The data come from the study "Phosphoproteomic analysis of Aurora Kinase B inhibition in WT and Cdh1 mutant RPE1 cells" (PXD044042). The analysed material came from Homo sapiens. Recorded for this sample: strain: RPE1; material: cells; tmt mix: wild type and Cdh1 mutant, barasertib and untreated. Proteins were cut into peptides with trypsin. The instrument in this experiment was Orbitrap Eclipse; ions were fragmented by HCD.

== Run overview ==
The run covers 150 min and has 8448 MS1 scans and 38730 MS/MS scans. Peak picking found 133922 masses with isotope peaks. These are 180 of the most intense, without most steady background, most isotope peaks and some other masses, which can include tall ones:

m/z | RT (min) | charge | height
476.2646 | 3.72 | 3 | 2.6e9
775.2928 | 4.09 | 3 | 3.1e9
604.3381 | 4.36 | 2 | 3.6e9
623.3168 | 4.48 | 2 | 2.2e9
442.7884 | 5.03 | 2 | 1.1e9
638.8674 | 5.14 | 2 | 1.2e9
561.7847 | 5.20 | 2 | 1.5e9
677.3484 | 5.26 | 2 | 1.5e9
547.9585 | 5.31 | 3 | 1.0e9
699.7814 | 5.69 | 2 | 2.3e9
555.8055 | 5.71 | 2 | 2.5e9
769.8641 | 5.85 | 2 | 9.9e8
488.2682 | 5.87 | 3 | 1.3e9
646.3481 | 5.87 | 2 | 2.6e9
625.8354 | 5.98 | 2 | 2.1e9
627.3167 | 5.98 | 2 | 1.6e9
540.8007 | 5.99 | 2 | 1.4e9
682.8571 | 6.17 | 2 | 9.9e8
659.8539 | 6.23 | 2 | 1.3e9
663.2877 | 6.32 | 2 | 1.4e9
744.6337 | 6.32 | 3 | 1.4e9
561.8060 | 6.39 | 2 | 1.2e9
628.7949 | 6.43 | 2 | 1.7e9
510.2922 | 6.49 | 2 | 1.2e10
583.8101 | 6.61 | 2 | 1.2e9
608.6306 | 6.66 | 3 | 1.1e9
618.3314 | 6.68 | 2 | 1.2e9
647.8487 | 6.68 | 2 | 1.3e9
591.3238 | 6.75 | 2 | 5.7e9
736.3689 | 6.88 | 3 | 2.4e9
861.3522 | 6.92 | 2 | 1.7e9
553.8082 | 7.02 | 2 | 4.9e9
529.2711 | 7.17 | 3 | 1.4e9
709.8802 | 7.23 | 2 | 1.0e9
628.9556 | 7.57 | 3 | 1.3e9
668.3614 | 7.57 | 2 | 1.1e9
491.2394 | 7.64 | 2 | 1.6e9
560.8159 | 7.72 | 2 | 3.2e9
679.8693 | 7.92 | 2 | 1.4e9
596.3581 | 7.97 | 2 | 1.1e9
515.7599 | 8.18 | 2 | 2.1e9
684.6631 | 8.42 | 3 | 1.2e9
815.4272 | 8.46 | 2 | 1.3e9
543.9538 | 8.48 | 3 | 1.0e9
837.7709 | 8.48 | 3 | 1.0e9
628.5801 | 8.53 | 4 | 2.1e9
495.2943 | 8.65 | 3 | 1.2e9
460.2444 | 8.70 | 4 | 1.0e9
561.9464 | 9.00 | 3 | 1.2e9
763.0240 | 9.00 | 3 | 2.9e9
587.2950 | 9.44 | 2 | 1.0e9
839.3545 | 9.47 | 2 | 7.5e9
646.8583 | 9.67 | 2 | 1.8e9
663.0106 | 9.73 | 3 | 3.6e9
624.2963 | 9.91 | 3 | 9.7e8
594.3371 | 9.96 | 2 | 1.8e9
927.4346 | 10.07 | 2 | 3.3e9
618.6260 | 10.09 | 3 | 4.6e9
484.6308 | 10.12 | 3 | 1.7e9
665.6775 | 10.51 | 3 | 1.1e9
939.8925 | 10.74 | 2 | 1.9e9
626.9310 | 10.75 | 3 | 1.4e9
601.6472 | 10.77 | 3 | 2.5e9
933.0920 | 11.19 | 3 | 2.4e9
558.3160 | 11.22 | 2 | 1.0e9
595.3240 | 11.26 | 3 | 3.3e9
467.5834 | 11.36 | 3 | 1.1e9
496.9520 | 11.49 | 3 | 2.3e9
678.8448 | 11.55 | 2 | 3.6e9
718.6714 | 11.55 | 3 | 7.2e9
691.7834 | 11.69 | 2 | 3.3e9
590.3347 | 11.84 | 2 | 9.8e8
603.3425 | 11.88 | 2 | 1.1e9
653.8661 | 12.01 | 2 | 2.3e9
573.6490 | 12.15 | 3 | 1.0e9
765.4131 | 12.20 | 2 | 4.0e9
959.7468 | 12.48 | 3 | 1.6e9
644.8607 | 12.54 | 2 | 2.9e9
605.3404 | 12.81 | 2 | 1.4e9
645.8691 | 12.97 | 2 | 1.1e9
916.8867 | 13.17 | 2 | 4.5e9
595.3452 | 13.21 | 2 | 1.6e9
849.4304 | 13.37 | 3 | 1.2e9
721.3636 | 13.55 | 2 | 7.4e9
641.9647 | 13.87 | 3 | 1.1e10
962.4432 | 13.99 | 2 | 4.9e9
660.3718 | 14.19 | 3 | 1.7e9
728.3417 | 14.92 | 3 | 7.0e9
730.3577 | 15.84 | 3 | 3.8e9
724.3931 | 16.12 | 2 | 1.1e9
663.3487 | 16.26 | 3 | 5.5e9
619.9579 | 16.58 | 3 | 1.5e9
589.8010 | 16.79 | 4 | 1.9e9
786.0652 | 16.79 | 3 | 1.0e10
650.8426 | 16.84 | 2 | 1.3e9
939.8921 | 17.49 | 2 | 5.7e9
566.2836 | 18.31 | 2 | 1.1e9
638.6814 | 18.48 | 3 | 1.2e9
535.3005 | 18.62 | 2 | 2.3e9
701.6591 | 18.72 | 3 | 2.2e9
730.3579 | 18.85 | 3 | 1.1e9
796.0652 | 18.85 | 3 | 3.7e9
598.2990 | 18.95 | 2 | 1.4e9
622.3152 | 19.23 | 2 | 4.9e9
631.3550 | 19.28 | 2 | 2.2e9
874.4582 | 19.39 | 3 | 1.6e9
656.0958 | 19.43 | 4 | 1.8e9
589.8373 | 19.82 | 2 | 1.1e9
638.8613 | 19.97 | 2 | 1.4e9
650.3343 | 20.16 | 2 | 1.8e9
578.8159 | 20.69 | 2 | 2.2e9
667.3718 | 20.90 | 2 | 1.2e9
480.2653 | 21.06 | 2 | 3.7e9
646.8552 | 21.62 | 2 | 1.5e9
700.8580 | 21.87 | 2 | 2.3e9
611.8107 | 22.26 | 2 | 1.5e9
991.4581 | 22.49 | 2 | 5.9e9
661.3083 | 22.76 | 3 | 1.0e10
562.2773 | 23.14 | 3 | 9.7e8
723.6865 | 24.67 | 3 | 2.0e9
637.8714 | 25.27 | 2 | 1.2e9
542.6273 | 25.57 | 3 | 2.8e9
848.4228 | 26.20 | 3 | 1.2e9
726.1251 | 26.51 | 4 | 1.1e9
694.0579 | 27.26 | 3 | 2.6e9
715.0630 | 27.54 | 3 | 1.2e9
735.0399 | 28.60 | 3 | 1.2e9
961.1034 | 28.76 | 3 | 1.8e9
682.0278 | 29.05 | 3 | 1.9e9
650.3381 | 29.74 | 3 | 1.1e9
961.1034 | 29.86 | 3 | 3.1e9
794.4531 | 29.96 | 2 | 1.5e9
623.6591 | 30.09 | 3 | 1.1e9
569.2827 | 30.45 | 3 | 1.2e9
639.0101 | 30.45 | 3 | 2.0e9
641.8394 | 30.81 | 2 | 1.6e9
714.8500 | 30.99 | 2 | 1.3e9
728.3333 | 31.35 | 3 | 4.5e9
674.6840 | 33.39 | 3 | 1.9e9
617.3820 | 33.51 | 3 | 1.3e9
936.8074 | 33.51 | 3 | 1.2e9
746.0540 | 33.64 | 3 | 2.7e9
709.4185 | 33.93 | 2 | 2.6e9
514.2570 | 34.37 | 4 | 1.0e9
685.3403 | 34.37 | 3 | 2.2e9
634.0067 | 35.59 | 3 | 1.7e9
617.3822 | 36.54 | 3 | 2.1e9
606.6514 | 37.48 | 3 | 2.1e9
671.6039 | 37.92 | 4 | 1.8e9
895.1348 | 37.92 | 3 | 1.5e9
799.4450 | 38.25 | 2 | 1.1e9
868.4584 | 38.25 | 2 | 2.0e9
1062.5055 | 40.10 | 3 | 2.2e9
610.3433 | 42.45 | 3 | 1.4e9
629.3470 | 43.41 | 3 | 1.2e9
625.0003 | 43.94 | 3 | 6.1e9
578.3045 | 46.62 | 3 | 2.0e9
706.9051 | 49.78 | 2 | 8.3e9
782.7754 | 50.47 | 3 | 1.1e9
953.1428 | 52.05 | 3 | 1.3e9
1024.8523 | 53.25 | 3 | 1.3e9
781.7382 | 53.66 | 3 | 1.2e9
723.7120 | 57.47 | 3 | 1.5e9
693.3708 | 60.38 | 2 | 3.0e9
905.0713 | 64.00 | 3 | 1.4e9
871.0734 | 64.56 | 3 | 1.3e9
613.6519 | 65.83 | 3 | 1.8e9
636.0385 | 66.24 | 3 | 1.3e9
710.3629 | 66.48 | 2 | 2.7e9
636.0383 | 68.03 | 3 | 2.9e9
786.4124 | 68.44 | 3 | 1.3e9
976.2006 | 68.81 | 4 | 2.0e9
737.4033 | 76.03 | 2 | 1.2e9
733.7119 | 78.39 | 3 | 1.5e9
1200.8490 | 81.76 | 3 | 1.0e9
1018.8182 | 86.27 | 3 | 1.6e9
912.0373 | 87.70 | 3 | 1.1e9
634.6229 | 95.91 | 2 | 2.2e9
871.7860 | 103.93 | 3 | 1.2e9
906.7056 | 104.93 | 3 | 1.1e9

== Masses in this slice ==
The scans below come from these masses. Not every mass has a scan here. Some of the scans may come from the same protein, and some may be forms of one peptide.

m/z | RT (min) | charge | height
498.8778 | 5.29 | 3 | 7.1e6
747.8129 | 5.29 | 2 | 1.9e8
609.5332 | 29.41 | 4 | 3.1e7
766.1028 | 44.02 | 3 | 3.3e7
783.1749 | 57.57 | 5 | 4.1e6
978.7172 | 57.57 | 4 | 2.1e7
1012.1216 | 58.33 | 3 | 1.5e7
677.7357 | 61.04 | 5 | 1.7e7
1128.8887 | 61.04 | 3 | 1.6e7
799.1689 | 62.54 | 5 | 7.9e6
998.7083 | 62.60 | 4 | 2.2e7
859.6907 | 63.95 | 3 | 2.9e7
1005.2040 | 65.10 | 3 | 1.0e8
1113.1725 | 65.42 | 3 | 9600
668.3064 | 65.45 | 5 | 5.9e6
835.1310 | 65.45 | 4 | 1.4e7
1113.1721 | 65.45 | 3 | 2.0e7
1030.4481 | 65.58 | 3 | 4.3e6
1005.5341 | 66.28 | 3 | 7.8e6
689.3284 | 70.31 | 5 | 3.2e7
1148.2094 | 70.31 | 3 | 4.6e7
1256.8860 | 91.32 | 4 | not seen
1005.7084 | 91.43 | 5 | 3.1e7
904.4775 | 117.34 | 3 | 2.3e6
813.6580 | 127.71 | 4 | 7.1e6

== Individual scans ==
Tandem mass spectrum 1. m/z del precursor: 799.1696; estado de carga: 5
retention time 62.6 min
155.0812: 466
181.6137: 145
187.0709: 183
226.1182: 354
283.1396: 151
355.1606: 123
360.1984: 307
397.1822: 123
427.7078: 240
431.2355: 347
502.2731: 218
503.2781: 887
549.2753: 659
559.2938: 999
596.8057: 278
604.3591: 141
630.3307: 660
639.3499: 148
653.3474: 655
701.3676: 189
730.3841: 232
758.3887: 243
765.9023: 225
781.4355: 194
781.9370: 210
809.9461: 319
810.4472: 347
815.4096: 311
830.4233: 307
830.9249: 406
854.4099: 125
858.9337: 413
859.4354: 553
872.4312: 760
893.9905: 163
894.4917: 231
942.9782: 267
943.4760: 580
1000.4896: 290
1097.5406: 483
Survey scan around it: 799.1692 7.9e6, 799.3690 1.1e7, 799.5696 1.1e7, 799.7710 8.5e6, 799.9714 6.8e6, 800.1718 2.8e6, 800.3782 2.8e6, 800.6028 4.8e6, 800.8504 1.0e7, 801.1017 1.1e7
What each peak is: 559.29 -> y7, 503.28 -> b2-H3PO4, 872.43 -> y12, 630.33 -> y8, 549.28 -> y15++, 653.35 -> b8++, 943.48 -> y13, 859.44 -> b13++ M+1, 1097.54 -> y15, 155.08 -> internal-PG, 858.93 -> b13++, 830.92 -> b12++ M+1, 226.12 -> internal-PGA, 431.24 -> y5, 810.45 -> b13-H3PO4++ M+1, 809.95 -> b13-H3PO4++, 815.41 -> y11, 830.42 -> b12++, 360.20 -> y4, 1000.49 -> y14, 596.81 -> b7++, 942.98 -> b15++, 758.39 -> y10, 427.71 -> b4++, 730.38 -> b10++, 894.49 -> b15-H3PO4++ M+1, 765.90 -> b11++, 502.27 -> y6, 781.94 -> b12-H3PO4++ M+1, 781.44 -> b12-H3PO4++, 701.37 -> y9, 187.07 -> internal-EG, 893.99 -> b15-H3PO4++, 283.14 -> internal-PGAG, 604.36 -> b8-H3PO4++, 854.41 -> b4, 355.16 -> internal-PGAE, 397.18 -> internal-PGAGGG
Likeliest peptide: (tmtpro)-ES(ph)PRPLQLPGAEGPAIS(ph)DGEEGGGEPGAGGGAAGAAGAGR (confidence 99%)
Source protein: La-related protein 1 (LARP1, Q6PKG0)

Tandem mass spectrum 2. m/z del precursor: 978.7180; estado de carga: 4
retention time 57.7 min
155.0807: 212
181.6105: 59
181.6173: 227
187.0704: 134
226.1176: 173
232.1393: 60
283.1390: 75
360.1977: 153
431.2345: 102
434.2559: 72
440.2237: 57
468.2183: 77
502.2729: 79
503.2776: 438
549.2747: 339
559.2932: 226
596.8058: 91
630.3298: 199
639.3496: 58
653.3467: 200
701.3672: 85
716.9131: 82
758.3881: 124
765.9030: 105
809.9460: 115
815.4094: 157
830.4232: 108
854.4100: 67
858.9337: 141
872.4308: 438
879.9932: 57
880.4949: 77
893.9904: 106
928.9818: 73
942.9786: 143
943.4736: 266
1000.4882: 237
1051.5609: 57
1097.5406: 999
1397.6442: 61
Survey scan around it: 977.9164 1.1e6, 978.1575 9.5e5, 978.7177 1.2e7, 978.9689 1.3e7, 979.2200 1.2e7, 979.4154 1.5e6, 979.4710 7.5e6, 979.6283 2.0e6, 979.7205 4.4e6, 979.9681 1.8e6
Against scan 1, this peptide measures about 79.97 Da lighter. The peaks in common include that scan's y9, y10, y11, y12, y13, y14, y15 and y15++.
What each peak is: 1097.54 -> y15, 503.28 -> b2-H3PO4, 872.43 -> y12, 549.27 -> y15++, 943.47 -> y13, 1000.49 -> y14, 559.29 -> y7, 155.08 -> internal-PG, 653.35 -> b8++, 630.33 -> y8, 226.12 -> internal-PGA, 815.41 -> y11, 360.20 -> y4, 942.98 -> b15++, 858.93 -> b13++, 187.07 -> internal-EG, 758.39 -> y10, 809.95 -> b13-H3PO4++, 830.42 -> b12++, 893.99 -> b15-H3PO4++, 765.90 -> b11++, 431.23 -> y5, 596.81 -> b7++, 701.37 -> y9, 716.91 -> b11-H3PO4++, 502.27 -> y6, 283.14 -> internal-PGAG, 434.26 -> b1, 854.41 -> b4, 1397.64 -> y19, 232.14 -> y2, 1051.56 -> b18-H3PO4++
Likeliest peptide: (tmtpro)-ES(ph)PRPLQLPGAEGPAISDGEEGGGEPGAGGGAAGAAGAGR (confidence 99%)
Source protein: La-related protein 1 (LARP1, Q6PKG0)

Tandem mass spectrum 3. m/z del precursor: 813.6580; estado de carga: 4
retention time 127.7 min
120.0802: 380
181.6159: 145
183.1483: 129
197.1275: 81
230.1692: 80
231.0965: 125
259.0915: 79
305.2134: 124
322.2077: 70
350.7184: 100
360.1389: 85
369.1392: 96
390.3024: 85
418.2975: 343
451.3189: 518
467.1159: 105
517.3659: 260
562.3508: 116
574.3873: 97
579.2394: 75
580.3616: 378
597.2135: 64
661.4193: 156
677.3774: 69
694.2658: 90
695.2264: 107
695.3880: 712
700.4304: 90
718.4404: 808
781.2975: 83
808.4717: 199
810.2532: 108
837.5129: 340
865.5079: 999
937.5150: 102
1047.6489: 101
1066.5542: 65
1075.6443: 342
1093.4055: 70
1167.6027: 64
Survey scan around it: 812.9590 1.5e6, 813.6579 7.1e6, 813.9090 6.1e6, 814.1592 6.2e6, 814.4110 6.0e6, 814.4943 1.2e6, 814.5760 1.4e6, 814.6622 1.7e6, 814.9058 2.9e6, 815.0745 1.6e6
What each peak is: 865.51 -> b6, 718.44 -> b5, 695.39 -> y3, 451.32 -> y1, 120.08 -> F immonium, 580.36 -> y2, 418.30 -> b1, 1075.64 -> b8, 837.51 -> a6, 517.37 -> b2, 808.47 -> y4, 661.42 -> b4, 231.10 -> internal-TE, 305.21 -> intact tag, 562.35 -> y2-H2O, 695.23 -> internal-PS(ph)SDLD, 467.12 -> internal-PS(ph)SD, 937.52 -> y5, 1047.65 -> a8, 574.39 -> b3, 700.43 -> b5-H2O, 390.30 -> a1, 360.14 -> internal-TEE, 259.09 -> internal-EE, 677.38 -> y3-H2O, 1066.55 -> y6, 1167.60 -> y7
Likeliest peptide: (tmtpro)-LVGSGFPLPS(ph)SDLDDSLTEEIDEK(tmtpro) (confidence 35%); (tmtpro)-LVGSGFPLPSS(ph)DLDDSLTEEIDEK(tmtpro) (confidence 35%); (tmtpro)-LVGSGFPLPSSDLDDS(ph)LTEEIDEK(tmtpro) (confidence 30%)
These differ only in where the modification sits.
Source protein: Myb/SANT-like DNA-binding domain-containing protein 4 (MSANTD4, Q8NCY6)

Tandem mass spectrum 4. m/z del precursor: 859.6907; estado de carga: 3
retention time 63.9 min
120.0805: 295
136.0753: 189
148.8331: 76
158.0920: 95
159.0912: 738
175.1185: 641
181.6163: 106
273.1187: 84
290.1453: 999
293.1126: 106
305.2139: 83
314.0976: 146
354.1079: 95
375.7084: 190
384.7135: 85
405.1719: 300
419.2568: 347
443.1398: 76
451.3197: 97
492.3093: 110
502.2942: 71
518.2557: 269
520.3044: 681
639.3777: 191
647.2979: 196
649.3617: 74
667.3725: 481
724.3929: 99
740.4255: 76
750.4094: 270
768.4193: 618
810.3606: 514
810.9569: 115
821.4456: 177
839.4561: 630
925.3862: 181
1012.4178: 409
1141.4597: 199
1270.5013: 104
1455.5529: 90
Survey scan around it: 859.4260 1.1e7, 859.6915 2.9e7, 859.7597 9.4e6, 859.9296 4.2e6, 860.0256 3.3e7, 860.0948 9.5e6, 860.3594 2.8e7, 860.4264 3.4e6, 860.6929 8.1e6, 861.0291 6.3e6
What each peak is: 290.15 -> y2, 159.09 -> W immonium, 520.30 -> b2, 175.12 -> y1, 839.46 -> b5, 768.42 -> b4, 810.36 -> y6, 667.37 -> b3, 1012.42 -> y8, 419.26 -> b1, 405.17 -> y3, 120.08 -> F immonium, 750.41 -> b4-H2O, 518.26 -> y4, 1141.46 -> y9, 647.30 -> y5, 639.38 -> a3, 136.08 -> Y immonium, 925.39 -> y7, 821.45 -> b5-H2O, 492.31 -> a2, 293.11 -> internal-YE, 1270.50 -> y10, 158.09 -> y1-NH3, 273.12 -> y2-NH3, 305.21 -> intact tag, 740.43 -> a4, 649.36 -> b3-H2O, 502.29 -> b2-H2O
Likeliest peptide: (tmtpro)-NTFTAWS(ph)DEESDYEIDDR (confidence 99%)
Source protein: La-related protein 1 (LARP1, Q6PKG0)

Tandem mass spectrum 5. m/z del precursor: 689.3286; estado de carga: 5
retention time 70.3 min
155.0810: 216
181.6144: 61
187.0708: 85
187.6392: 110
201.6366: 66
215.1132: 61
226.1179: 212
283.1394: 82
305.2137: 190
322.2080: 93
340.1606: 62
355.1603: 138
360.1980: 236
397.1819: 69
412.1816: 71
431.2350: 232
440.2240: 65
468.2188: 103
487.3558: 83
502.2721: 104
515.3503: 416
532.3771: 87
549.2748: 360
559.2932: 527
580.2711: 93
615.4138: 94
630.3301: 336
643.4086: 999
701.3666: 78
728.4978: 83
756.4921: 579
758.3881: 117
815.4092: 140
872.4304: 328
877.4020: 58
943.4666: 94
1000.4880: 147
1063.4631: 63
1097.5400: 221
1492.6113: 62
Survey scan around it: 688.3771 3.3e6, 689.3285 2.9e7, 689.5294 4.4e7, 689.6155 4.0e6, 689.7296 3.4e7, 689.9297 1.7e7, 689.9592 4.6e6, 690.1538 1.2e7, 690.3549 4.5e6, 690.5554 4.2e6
Against scan 2, this peptide measures about 469.24 Da lighter. Shared peaks include that scan's y9, y10, y11, y12, y13, y14, y15 and y15++.
What each peak is: 643.41 -> b3, 756.49 -> b4, 559.29 -> y7, 515.35 -> b2, 549.27 -> y15++, 630.33 -> y8, 872.43 -> y12, 360.20 -> y4, 431.24 -> y5, 1097.54 -> y15, 155.08 -> internal-PG, 226.12 -> internal-PGA, 305.21 -> intact tag, 1000.49 -> y14, 815.41 -> y11, 355.16 -> internal-PGAE, 758.39 -> y10, 502.27 -> y6, 943.47 -> y13, 615.41 -> a3, 187.07 -> internal-EG, 487.36 -> a2, 728.50 -> a4, 283.14 -> internal-PGAG, 701.37 -> y9, 412.18 -> internal-PGAEG, 397.18 -> internal-PGAGGG, 340.16 -> internal-PGAGG, 215.11 -> y2-NH3
Likeliest peptide: (tmtpro)-PLQLPGAEGPAIS(ph)DGEEGGGEPGAGGGAAGAAGAGR (confidence 90%)
Source protein: La-related protein 1 (LARP1, Q6PKG0)

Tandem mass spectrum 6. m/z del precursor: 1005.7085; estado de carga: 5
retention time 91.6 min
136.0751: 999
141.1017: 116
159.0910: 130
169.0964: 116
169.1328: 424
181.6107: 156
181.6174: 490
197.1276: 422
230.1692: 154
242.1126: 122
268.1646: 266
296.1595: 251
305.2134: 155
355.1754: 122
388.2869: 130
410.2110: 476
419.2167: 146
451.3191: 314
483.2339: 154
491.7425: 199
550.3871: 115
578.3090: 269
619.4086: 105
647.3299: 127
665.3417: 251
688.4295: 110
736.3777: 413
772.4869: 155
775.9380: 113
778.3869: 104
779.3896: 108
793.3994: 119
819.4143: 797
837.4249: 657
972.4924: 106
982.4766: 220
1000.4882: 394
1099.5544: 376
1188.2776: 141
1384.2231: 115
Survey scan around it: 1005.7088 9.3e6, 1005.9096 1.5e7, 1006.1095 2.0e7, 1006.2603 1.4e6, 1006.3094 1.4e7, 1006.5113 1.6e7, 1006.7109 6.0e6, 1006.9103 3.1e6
What each peak is: 136.08 -> Y immonium, 819.41 -> b6-H2O, 837.42 -> b6, 169.13 -> internal-VP-CO, 197.13 -> internal-VP, 736.38 -> b5, 1000.49 -> b7, 1099.55 -> b8, 451.32 -> y1, 578.31 -> b3, 268.16 -> internal-PVA, 296.16 -> internal-PPT, 665.34 -> b4, 982.48 -> b7-H2O, 305.21 -> intact tag, 772.49 -> internal-PEIK(tmtpro), 483.23 -> internal-PAWQ, 159.09 -> W immonium, 647.33 -> b4-H2O, 355.18 -> internal-PAW, 141.10 -> internal-AP-CO, 169.10 -> internal-AP, 550.39 -> y2, 972.49 -> a7, 619.41 -> y3-H3PO4
Likeliest peptide: (tmtpro)-GSESATYVPVAPPTPAWQPEIK(tmtpro)PEPAWHDQDETSS(ph)VK(tmtpro) (confidence 70%); (tmtpro)-GSESATYVPVAPPTPAWQPEIK(tmtpro)PEPAWHDQDETS(ph)SVK(tmtpro) (confidence 10%); (tmtpro)-GSESATYVPVAPPTPAWQPEIK(tmtpro)PEPAWHDQDET(ph)SSVK(tmtpro) (confidence 5%)
These differ only in where the modification sits.
Source protein: La-related protein 1 (LARP1, Q6PKG0)

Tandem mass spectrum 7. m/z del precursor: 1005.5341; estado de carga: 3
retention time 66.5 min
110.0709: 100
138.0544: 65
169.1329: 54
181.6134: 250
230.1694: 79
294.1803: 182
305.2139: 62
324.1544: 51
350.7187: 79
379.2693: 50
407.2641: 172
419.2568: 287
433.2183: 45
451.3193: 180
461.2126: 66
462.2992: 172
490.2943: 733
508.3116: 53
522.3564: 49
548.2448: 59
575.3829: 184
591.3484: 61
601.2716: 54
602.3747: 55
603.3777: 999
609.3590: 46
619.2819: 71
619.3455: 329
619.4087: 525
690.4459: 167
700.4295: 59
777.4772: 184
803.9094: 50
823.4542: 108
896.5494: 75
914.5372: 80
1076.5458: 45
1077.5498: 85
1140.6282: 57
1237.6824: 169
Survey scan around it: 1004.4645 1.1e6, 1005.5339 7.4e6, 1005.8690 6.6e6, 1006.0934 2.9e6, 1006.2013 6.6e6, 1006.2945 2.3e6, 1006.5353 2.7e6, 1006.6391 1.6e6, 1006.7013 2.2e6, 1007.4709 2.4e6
What each peak is: 603.38 -> b3, 490.29 -> b2, 619.41 -> y3, 619.35 -> y9++, 419.26 -> b1, 575.38 -> a3, 777.48 -> y5, 294.18 -> internal-PPV, 451.32 -> y1, 462.30 -> a2, 407.26 -> internal-LPPV, 1237.68 -> y9, 690.45 -> y4, 110.07 -> H immonium, 914.54 -> y6, 896.55 -> b6, 619.28 -> internal-PPEHSA, 461.21 -> internal-PPEH, 305.21 -> intact tag, 548.24 -> internal-PPEHS, 700.43 -> b4, 1140.63 -> y8, 508.31 -> internal-PPVLT, 324.15 -> internal-PPE, 803.91 -> y13-H2O++, 522.36 -> y2
Likeliest peptide: (tmtpro)-NALPPVLTT(ph)VN(deam)GQSPPEHSAPAK(tmtpro) (confidence 55%); (tmtpro)-NALPPVLTTVNGQS(ph)PPEHSAPAK(tmtpro) picked at isotope +1 (confidence 20%); (tmtpro)-NALPPVLT(ph)TVNGQSPPEHSAPAK(tmtpro) picked at isotope +1 (confidence 5%); something else (confidence 20%)
Source protein: La-related protein 1 (LARP1, Q6PKG0)

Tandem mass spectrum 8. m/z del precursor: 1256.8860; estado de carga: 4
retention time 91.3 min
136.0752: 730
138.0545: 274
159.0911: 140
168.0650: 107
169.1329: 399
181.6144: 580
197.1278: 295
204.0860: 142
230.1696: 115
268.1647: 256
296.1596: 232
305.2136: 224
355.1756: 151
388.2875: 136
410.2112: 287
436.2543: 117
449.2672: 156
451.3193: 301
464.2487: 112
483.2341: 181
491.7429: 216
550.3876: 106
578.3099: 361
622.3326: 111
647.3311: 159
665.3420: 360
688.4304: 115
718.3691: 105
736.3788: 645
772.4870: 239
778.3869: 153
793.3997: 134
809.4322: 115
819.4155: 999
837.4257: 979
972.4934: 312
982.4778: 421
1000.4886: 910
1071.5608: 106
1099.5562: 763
What each peak is: 819.42 -> b6-H2O, 837.43 -> b6, 1000.49 -> b7, 1099.56 -> b8, 136.08 -> Y immonium, 736.38 -> b5, 982.48 -> b7-H2O, 169.13 -> internal-VP-CO, 578.31 -> b3, 665.34 -> b4, 972.49 -> a7, 451.32 -> y1, 197.13 -> internal-VP, 268.16 -> internal-PVA, 772.49 -> internal-PEIK(tmtpro), 296.16 -> internal-PPT, 305.21 -> intact tag, 483.23 -> internal-PAWQ, 647.33 -> b4-H2O, 449.27 -> b2, 355.18 -> internal-PAW, 159.09 -> W immonium, 809.43 -> a6, 464.25 -> internal-PPTPA, 550.39 -> y2, 1071.56 -> a8, 718.37 -> b5-H2O
Likeliest peptide: (tmtpro)-GSESATYVPVAPPTPAWQPEIK(tmtpro)PEPAWHDQDETSS(ph)VK(tmtpro) (confidence 35%); (tmtpro)-GSESATYVPVAPPTPAWQPEIK(tmtpro)PEPAWHDQDETS(ph)SVK(tmtpro) (confidence 30%); (tmtpro)-GSESATYVPVAPPTPAWQPEIK(tmtpro)PEPAWHDQDET(ph)SSVK(tmtpro) (confidence 15%); something else (confidence 20%)
These differ only in where the modification sits.
Source protein: La-related protein 1 (LARP1, Q6PKG0)

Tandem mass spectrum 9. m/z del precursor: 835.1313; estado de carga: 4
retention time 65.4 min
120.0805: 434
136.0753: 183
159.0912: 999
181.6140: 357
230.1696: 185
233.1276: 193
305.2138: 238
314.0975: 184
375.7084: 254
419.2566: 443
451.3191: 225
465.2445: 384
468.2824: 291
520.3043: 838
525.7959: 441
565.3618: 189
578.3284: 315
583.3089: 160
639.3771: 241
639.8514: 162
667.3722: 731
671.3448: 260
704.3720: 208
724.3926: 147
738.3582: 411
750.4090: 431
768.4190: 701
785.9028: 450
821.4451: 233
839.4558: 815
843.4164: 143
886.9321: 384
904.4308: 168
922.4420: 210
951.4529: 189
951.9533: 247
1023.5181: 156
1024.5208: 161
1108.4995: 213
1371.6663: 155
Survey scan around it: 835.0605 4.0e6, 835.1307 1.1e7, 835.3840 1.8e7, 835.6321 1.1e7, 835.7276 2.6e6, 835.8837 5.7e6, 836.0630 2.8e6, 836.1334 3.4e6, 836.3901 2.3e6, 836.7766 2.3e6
Relative to scan 4, the neutral mass is about 760.45 Da heavier. Recurring here: that scan's b1, b2, b3, b4 and b5.
What each peak is: 159.09 -> W immonium, 520.30 -> b2, 839.46 -> b5, 667.37 -> b3, 768.42 -> b4, 785.90 -> y10++, 419.26 -> b1, 525.80 -> y6++, 120.08 -> F immonium, 750.41 -> b4-H2O, 886.93 -> y12++, 468.28 -> y5++, 951.95 -> y13++ M+1, 639.38 -> a3, 305.21 -> intact tag, 821.45 -> b5-H2O, 451.32 -> y1, 704.37 -> y9++, 565.36 -> y2, 951.45 -> y13++, 136.08 -> Y immonium, 639.85 -> y8++, 583.31 -> y7++, 843.42 -> y11++
Likeliest peptide: (tmtpro)-NTFTAWS(ph)DEESDYEIDDRDVNK(tmtpro) (confidence 99%)
Source protein: La-related protein 1 (LARP1, Q6PKG0)

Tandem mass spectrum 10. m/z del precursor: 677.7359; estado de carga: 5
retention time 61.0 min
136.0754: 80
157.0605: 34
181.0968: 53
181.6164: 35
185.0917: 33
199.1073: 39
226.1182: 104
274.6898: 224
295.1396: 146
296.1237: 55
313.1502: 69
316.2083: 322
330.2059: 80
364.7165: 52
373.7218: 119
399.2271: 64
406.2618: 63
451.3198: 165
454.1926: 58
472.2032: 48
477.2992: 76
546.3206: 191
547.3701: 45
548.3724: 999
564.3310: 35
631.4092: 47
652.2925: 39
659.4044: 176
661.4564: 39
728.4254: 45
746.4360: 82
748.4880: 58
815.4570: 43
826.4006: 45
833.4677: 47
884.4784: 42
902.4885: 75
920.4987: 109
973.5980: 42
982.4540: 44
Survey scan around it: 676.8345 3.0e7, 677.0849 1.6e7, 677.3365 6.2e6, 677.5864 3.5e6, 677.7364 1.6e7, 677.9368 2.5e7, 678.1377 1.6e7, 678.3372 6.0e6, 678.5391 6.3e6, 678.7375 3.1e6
What each peak is: 548.37 -> y2, 274.69 -> y2++, 546.32 -> b3-H3PO4, 659.40 -> b4-H3PO4, 451.32 -> y1, 295.14 -> internal-PQS-H2O, 920.50 -> b7-H3PO4, 226.12 -> internal-PQ, 746.44 -> b5-H3PO4, 136.08 -> Y immonium, 477.30 -> b2, 313.15 -> internal-PQS, 406.26 -> b1, 748.49 -> y4, 181.10 -> internal-TP-H2O, 472.20 -> internal-PSEGT, 833.47 -> b6-H3PO4, 826.40 -> b5-H2O, 973.60 -> y6, 199.11 -> internal-TP, 661.46 -> y3, 185.09 -> internal-SP
Likeliest peptide: (tmtpro)-TAS(ph)ISSSPSEGTPTVGSYGC(cam)TPQSLPK(tmtpro) (confidence 85%); something else (confidence 15%)
Source protein: La-related protein 1 (LARP1, Q6PKG0)

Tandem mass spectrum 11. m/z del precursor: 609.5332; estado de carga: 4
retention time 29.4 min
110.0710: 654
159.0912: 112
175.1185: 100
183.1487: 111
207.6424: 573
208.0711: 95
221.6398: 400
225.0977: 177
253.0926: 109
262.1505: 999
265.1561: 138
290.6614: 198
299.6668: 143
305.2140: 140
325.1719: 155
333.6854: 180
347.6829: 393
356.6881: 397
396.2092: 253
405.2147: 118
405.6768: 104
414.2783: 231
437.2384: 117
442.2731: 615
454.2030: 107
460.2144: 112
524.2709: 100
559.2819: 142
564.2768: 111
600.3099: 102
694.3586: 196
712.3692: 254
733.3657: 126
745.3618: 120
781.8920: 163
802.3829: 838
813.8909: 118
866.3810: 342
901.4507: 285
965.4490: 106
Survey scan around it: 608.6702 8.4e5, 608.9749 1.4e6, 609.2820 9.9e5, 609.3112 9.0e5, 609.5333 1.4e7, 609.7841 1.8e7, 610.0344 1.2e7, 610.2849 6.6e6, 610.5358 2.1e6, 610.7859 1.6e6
What each peak is: 262.15 -> y2, 802.38 -> y7-CH4SO, 110.07 -> H immonium, 442.27 -> b1, 221.64 -> b1++, 356.69 -> b4-H3PO4++, 866.38 -> y7, 901.45 -> y8-CH4SO, 712.37 -> b4-H3PO4, 414.28 -> a1, 225.10 -> internal-SH, 299.67 -> b3-H3PO4++, 559.28 -> y5-CH4SO, 305.21 -> intact tag, 265.16 -> b2++, 745.36 -> y6-CH4SO, 405.21 -> b5-H3PO4++, 437.24 -> internal-PPLE, 159.09 -> W immonium, 460.21 -> y4-CH4SO, 564.28 -> internal-PLESH, 454.20 -> b5++, 965.45 -> y8, 405.68 -> b4++, 175.12 -> y1, 524.27 -> internal-PPLES
Likeliest peptide: (tmtpro)-HSS(ph)NPPLESHVGWVM(ox)DSR (confidence 95%)
Source protein: La-related protein 1 (LARP1, Q6PKG0)

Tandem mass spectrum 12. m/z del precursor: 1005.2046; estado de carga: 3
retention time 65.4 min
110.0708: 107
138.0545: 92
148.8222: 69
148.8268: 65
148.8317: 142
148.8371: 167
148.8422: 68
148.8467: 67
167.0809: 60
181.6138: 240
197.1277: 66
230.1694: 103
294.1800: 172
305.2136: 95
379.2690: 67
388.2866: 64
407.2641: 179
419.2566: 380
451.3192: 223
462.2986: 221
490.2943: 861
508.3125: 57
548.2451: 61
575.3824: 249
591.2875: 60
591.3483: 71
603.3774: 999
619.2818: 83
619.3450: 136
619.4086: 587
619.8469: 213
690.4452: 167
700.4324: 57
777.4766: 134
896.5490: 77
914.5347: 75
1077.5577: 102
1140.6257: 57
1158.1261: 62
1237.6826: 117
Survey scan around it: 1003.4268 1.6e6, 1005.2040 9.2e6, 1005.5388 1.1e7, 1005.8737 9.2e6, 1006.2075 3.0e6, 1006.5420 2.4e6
What each peak is: 603.38 -> b3, 490.29 -> b2, 619.41 -> y3, 419.26 -> b1, 575.38 -> a3, 451.32 -> y1, 462.30 -> a2, 407.26 -> internal-LPPV, 294.18 -> internal-PPV, 690.45 -> y4, 619.35 -> y9++, 777.48 -> y5, 1237.68 -> y9, 110.07 -> H immonium, 305.21 -> intact tag, 619.28 -> internal-PPEHSA, 896.55 -> b6, 914.53 -> y6, 197.13 -> internal-PV, 548.25 -> internal-PPEHS, 508.31 -> internal-PPVLT, 700.43 -> b4, 1140.63 -> y8
Likeliest peptide: (tmtpro)-NALPPVLTTVNGQS(ph)PPEHSAPAK(tmtpro) (confidence 65%); (tmtpro)-NALPPVLT(ph)TVNGQSPPEHSAPAK(tmtpro) (confidence 20%); (tmtpro)-NALPPVLTT(ph)VNGQSPPEHSAPAK(tmtpro) (confidence 15%)
These differ only in where the modification sits.
Source protein: La-related protein 1 (LARP1, Q6PKG0)

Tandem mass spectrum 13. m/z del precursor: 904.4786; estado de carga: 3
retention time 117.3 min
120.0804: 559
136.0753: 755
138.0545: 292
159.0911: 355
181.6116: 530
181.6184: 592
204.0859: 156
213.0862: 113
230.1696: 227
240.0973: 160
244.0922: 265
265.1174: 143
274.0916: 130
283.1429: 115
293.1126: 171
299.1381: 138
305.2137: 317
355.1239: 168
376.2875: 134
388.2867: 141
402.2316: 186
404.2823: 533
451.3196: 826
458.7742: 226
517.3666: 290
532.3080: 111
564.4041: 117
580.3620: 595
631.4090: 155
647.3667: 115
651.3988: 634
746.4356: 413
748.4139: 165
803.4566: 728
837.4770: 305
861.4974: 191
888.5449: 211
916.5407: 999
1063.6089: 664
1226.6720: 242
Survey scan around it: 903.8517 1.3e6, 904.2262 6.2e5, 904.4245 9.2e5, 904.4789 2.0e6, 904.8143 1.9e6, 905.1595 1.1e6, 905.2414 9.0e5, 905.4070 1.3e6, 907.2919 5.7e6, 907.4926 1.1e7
What each peak is: 916.54 -> b6, 451.32 -> y1, 136.08 -> Y immonium, 803.46 -> b5, 1063.61 -> b7, 651.40 -> y3, 580.36 -> y2, 120.08 -> F immonium, 404.28 -> b1, 746.44 -> b4, 159.09 -> W immonium, 305.21 -> intact tag, 837.48 -> y4, 517.37 -> b2, 244.09 -> internal-QD, 1226.67 -> b8, 888.54 -> a6, 293.11 -> internal-YE, 631.41 -> b3, 265.12 -> internal-YE-CO, 376.29 -> a1
Likeliest peptide: (tmtpro)-VINDGLFYYEQDLWAEK(tmtpro) (confidence 99%)
Source protein: La-related protein 1 (LARP1, Q6PKG0)

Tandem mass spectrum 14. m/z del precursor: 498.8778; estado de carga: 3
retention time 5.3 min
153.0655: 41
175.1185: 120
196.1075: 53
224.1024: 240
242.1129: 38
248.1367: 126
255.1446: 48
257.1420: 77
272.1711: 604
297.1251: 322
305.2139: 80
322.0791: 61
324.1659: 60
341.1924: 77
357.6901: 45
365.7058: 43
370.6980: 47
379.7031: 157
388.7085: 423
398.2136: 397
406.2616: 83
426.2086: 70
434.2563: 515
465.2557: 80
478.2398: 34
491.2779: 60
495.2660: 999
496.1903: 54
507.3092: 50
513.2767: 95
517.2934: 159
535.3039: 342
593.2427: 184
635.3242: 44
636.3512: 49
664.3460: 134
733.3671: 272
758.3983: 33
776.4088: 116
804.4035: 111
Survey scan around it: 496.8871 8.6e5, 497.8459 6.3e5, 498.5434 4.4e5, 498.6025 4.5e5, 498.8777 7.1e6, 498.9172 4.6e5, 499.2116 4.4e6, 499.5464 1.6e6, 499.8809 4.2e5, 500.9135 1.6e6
What each peak is: 495.27 -> y5-H3PO4, 272.17 -> y2, 434.26 -> b1, 398.21 -> y4-H3PO4, 535.30 -> b2, 297.13 -> y5++, 733.37 -> b4-H3PO4, 593.24 -> y5, 517.29 -> b2-H2O, 664.35 -> b3, 248.14 -> y5-H3PO4++, 175.12 -> y1, 804.40 -> b5-H3PO4, 406.26 -> a1, 305.21 -> intact tag, 341.19 -> y3-H3PO4, 322.08 -> internal-PGS(ph), 496.19 -> y4, 507.31 -> a2, 636.35 -> a3, 255.14 -> y2-NH3
Likeliest peptide: (tmtpro)-ETES(ph)APGS(ph)PR (confidence 99%)
Source protein: La-related protein 1 (LARP1, Q6PKG0)

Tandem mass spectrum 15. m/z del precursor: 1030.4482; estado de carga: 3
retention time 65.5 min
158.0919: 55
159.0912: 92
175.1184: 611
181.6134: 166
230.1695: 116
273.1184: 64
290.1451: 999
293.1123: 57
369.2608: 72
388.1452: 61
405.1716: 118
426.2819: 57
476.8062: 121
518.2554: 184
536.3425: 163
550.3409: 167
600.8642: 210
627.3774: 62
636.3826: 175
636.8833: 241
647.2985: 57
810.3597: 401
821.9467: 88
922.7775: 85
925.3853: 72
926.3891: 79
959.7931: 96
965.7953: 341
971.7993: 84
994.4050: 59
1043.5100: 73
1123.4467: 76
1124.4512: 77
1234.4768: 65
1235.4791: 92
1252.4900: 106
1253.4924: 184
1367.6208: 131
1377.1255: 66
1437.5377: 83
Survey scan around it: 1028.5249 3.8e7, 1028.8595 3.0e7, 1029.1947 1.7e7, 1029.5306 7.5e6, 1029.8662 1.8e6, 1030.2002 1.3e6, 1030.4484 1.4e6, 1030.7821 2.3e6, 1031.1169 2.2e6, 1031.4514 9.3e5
Relative to scan 4, the neutral mass is about 512.27 Da heavier. Recurring here: that scan's y1, y2, y3, y4, y5, y6 and y7.
What each peak is: 290.15 -> y2, 175.12 -> y1, 810.36 -> y6, 636.88 -> b6++ M+1, 600.86 -> b5++, 518.26 -> y4, 636.38 -> b6++, 550.34 -> b4++, 476.81 -> b3++, 405.17 -> y3, 1252.49 -> y10-H3PO4, 159.09 -> W immonium, 926.39 -> y7 M+1, 1124.45 -> y9-H3PO4 M+1, 1123.45 -> y9-H3PO4, 369.26 -> b1++, 925.39 -> y7, 273.12 -> y2-NH3, 627.38 -> b6-H2O++, 388.15 -> y3-NH3, 994.41 -> y8-H3PO4, 647.30 -> y5, 426.28 -> b2++, 293.11 -> internal-YE, 158.09 -> y1-NH3
Likeliest peptide: (tmtpro)-K(tmtpro)NTFTAWS(ph)DEES(ph)DYEIDDR (confidence 98%)
Source protein: La-related protein 1 (LARP1, Q6PKG0)

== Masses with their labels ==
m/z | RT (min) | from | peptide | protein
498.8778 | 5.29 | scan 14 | (tmtpro)-ETES(ph)APGS(ph)PR | LARP1
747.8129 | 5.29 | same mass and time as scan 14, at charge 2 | (tmtpro)-ETES(ph)APGS(ph)PR | LARP1
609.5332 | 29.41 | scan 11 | (tmtpro)-HSS(ph)NPPLESHVGWVM(ox)DSR | LARP1
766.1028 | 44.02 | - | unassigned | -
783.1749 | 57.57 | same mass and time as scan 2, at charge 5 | (tmtpro)-ES(ph)PRPLQLPGAEGPAISDGEEGGGEPGAGGGAAGAAGAGR | LARP1
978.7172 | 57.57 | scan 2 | (tmtpro)-ES(ph)PRPLQLPGAEGPAISDGEEGGGEPGAGGGAAGAAGAGR | LARP1
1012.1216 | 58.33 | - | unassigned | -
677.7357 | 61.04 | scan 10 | (tmtpro)-TAS(ph)ISSSPSEGTPTVGSYGC(cam)TPQSLPK(tmtpro) | LARP1
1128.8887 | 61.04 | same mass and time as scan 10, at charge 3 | (tmtpro)-TAS(ph)ISSSPSEGTPTVGSYGC(cam)TPQSLPK(tmtpro) | LARP1
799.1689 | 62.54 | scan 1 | (tmtpro)-ES(ph)PRPLQLPGAEGPAIS(ph)DGEEGGGEPGAGGGAAGAAGAGR | LARP1
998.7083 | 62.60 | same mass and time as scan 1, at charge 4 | (tmtpro)-ES(ph)PRPLQLPGAEGPAIS(ph)DGEEGGGEPGAGGGAAGAAGAGR | LARP1
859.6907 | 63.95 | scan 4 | (tmtpro)-NTFTAWS(ph)DEESDYEIDDR | LARP1
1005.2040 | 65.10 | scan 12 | (tmtpro)-NALPPVLTTVNGQS(ph)PPEHSAPAK(tmtpro) (site uncertain) | LARP1
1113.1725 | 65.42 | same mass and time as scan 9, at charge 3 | (tmtpro)-NTFTAWS(ph)DEESDYEIDDRDVNK(tmtpro) | LARP1
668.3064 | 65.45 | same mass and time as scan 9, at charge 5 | (tmtpro)-NTFTAWS(ph)DEESDYEIDDRDVNK(tmtpro) | LARP1
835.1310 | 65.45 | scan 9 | (tmtpro)-NTFTAWS(ph)DEESDYEIDDRDVNK(tmtpro) | LARP1
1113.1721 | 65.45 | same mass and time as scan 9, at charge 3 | (tmtpro)-NTFTAWS(ph)DEESDYEIDDRDVNK(tmtpro) | LARP1
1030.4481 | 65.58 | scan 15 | (tmtpro)-K(tmtpro)NTFTAWS(ph)DEES(ph)DYEIDDR | LARP1
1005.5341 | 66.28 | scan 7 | (tmtpro)-NALPPVLTT(ph)VN(deam)GQSPPEHSAPAK(tmtpro) (modification uncertain) | LARP1
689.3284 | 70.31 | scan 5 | (tmtpro)-PLQLPGAEGPAIS(ph)DGEEGGGEPGAGGGAAGAAGAGR | LARP1
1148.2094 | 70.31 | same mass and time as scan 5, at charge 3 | (tmtpro)-PLQLPGAEGPAIS(ph)DGEEGGGEPGAGGGAAGAAGAGR | LARP1
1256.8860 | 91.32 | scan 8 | (tmtpro)-GSESATYVPVAPPTPAWQPEIK(tmtpro)PEPAWHDQDETSS(ph)VK(tmtpro) (site uncertain) | LARP1
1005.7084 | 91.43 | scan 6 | (tmtpro)-GSESATYVPVAPPTPAWQPEIK(tmtpro)PEPAWHDQDETSS(ph)VK(tmtpro) (site uncertain) | LARP1
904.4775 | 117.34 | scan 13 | (tmtpro)-VINDGLFYYEQDLWAEK(tmtpro) | LARP1
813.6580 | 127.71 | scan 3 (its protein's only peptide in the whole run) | (tmtpro)-LVGSGFPLPS(ph)SDLDDSLTEEIDEK(tmtpro) (site uncertain) | MSANTD4 (rests on one peptide)

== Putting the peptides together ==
- Scans 1, 2, 4, 5, 6, 7, 8, 9, 10, 11, 12, 13, 14 and 15: 11 peptides of La-related protein 1 (LARP1, Q6PKG0). These scans cover residues 74-113, 130-152, 290-326, 514-523, 620-642, 678-694, 822-839 and 845-871 of its 1096 residues.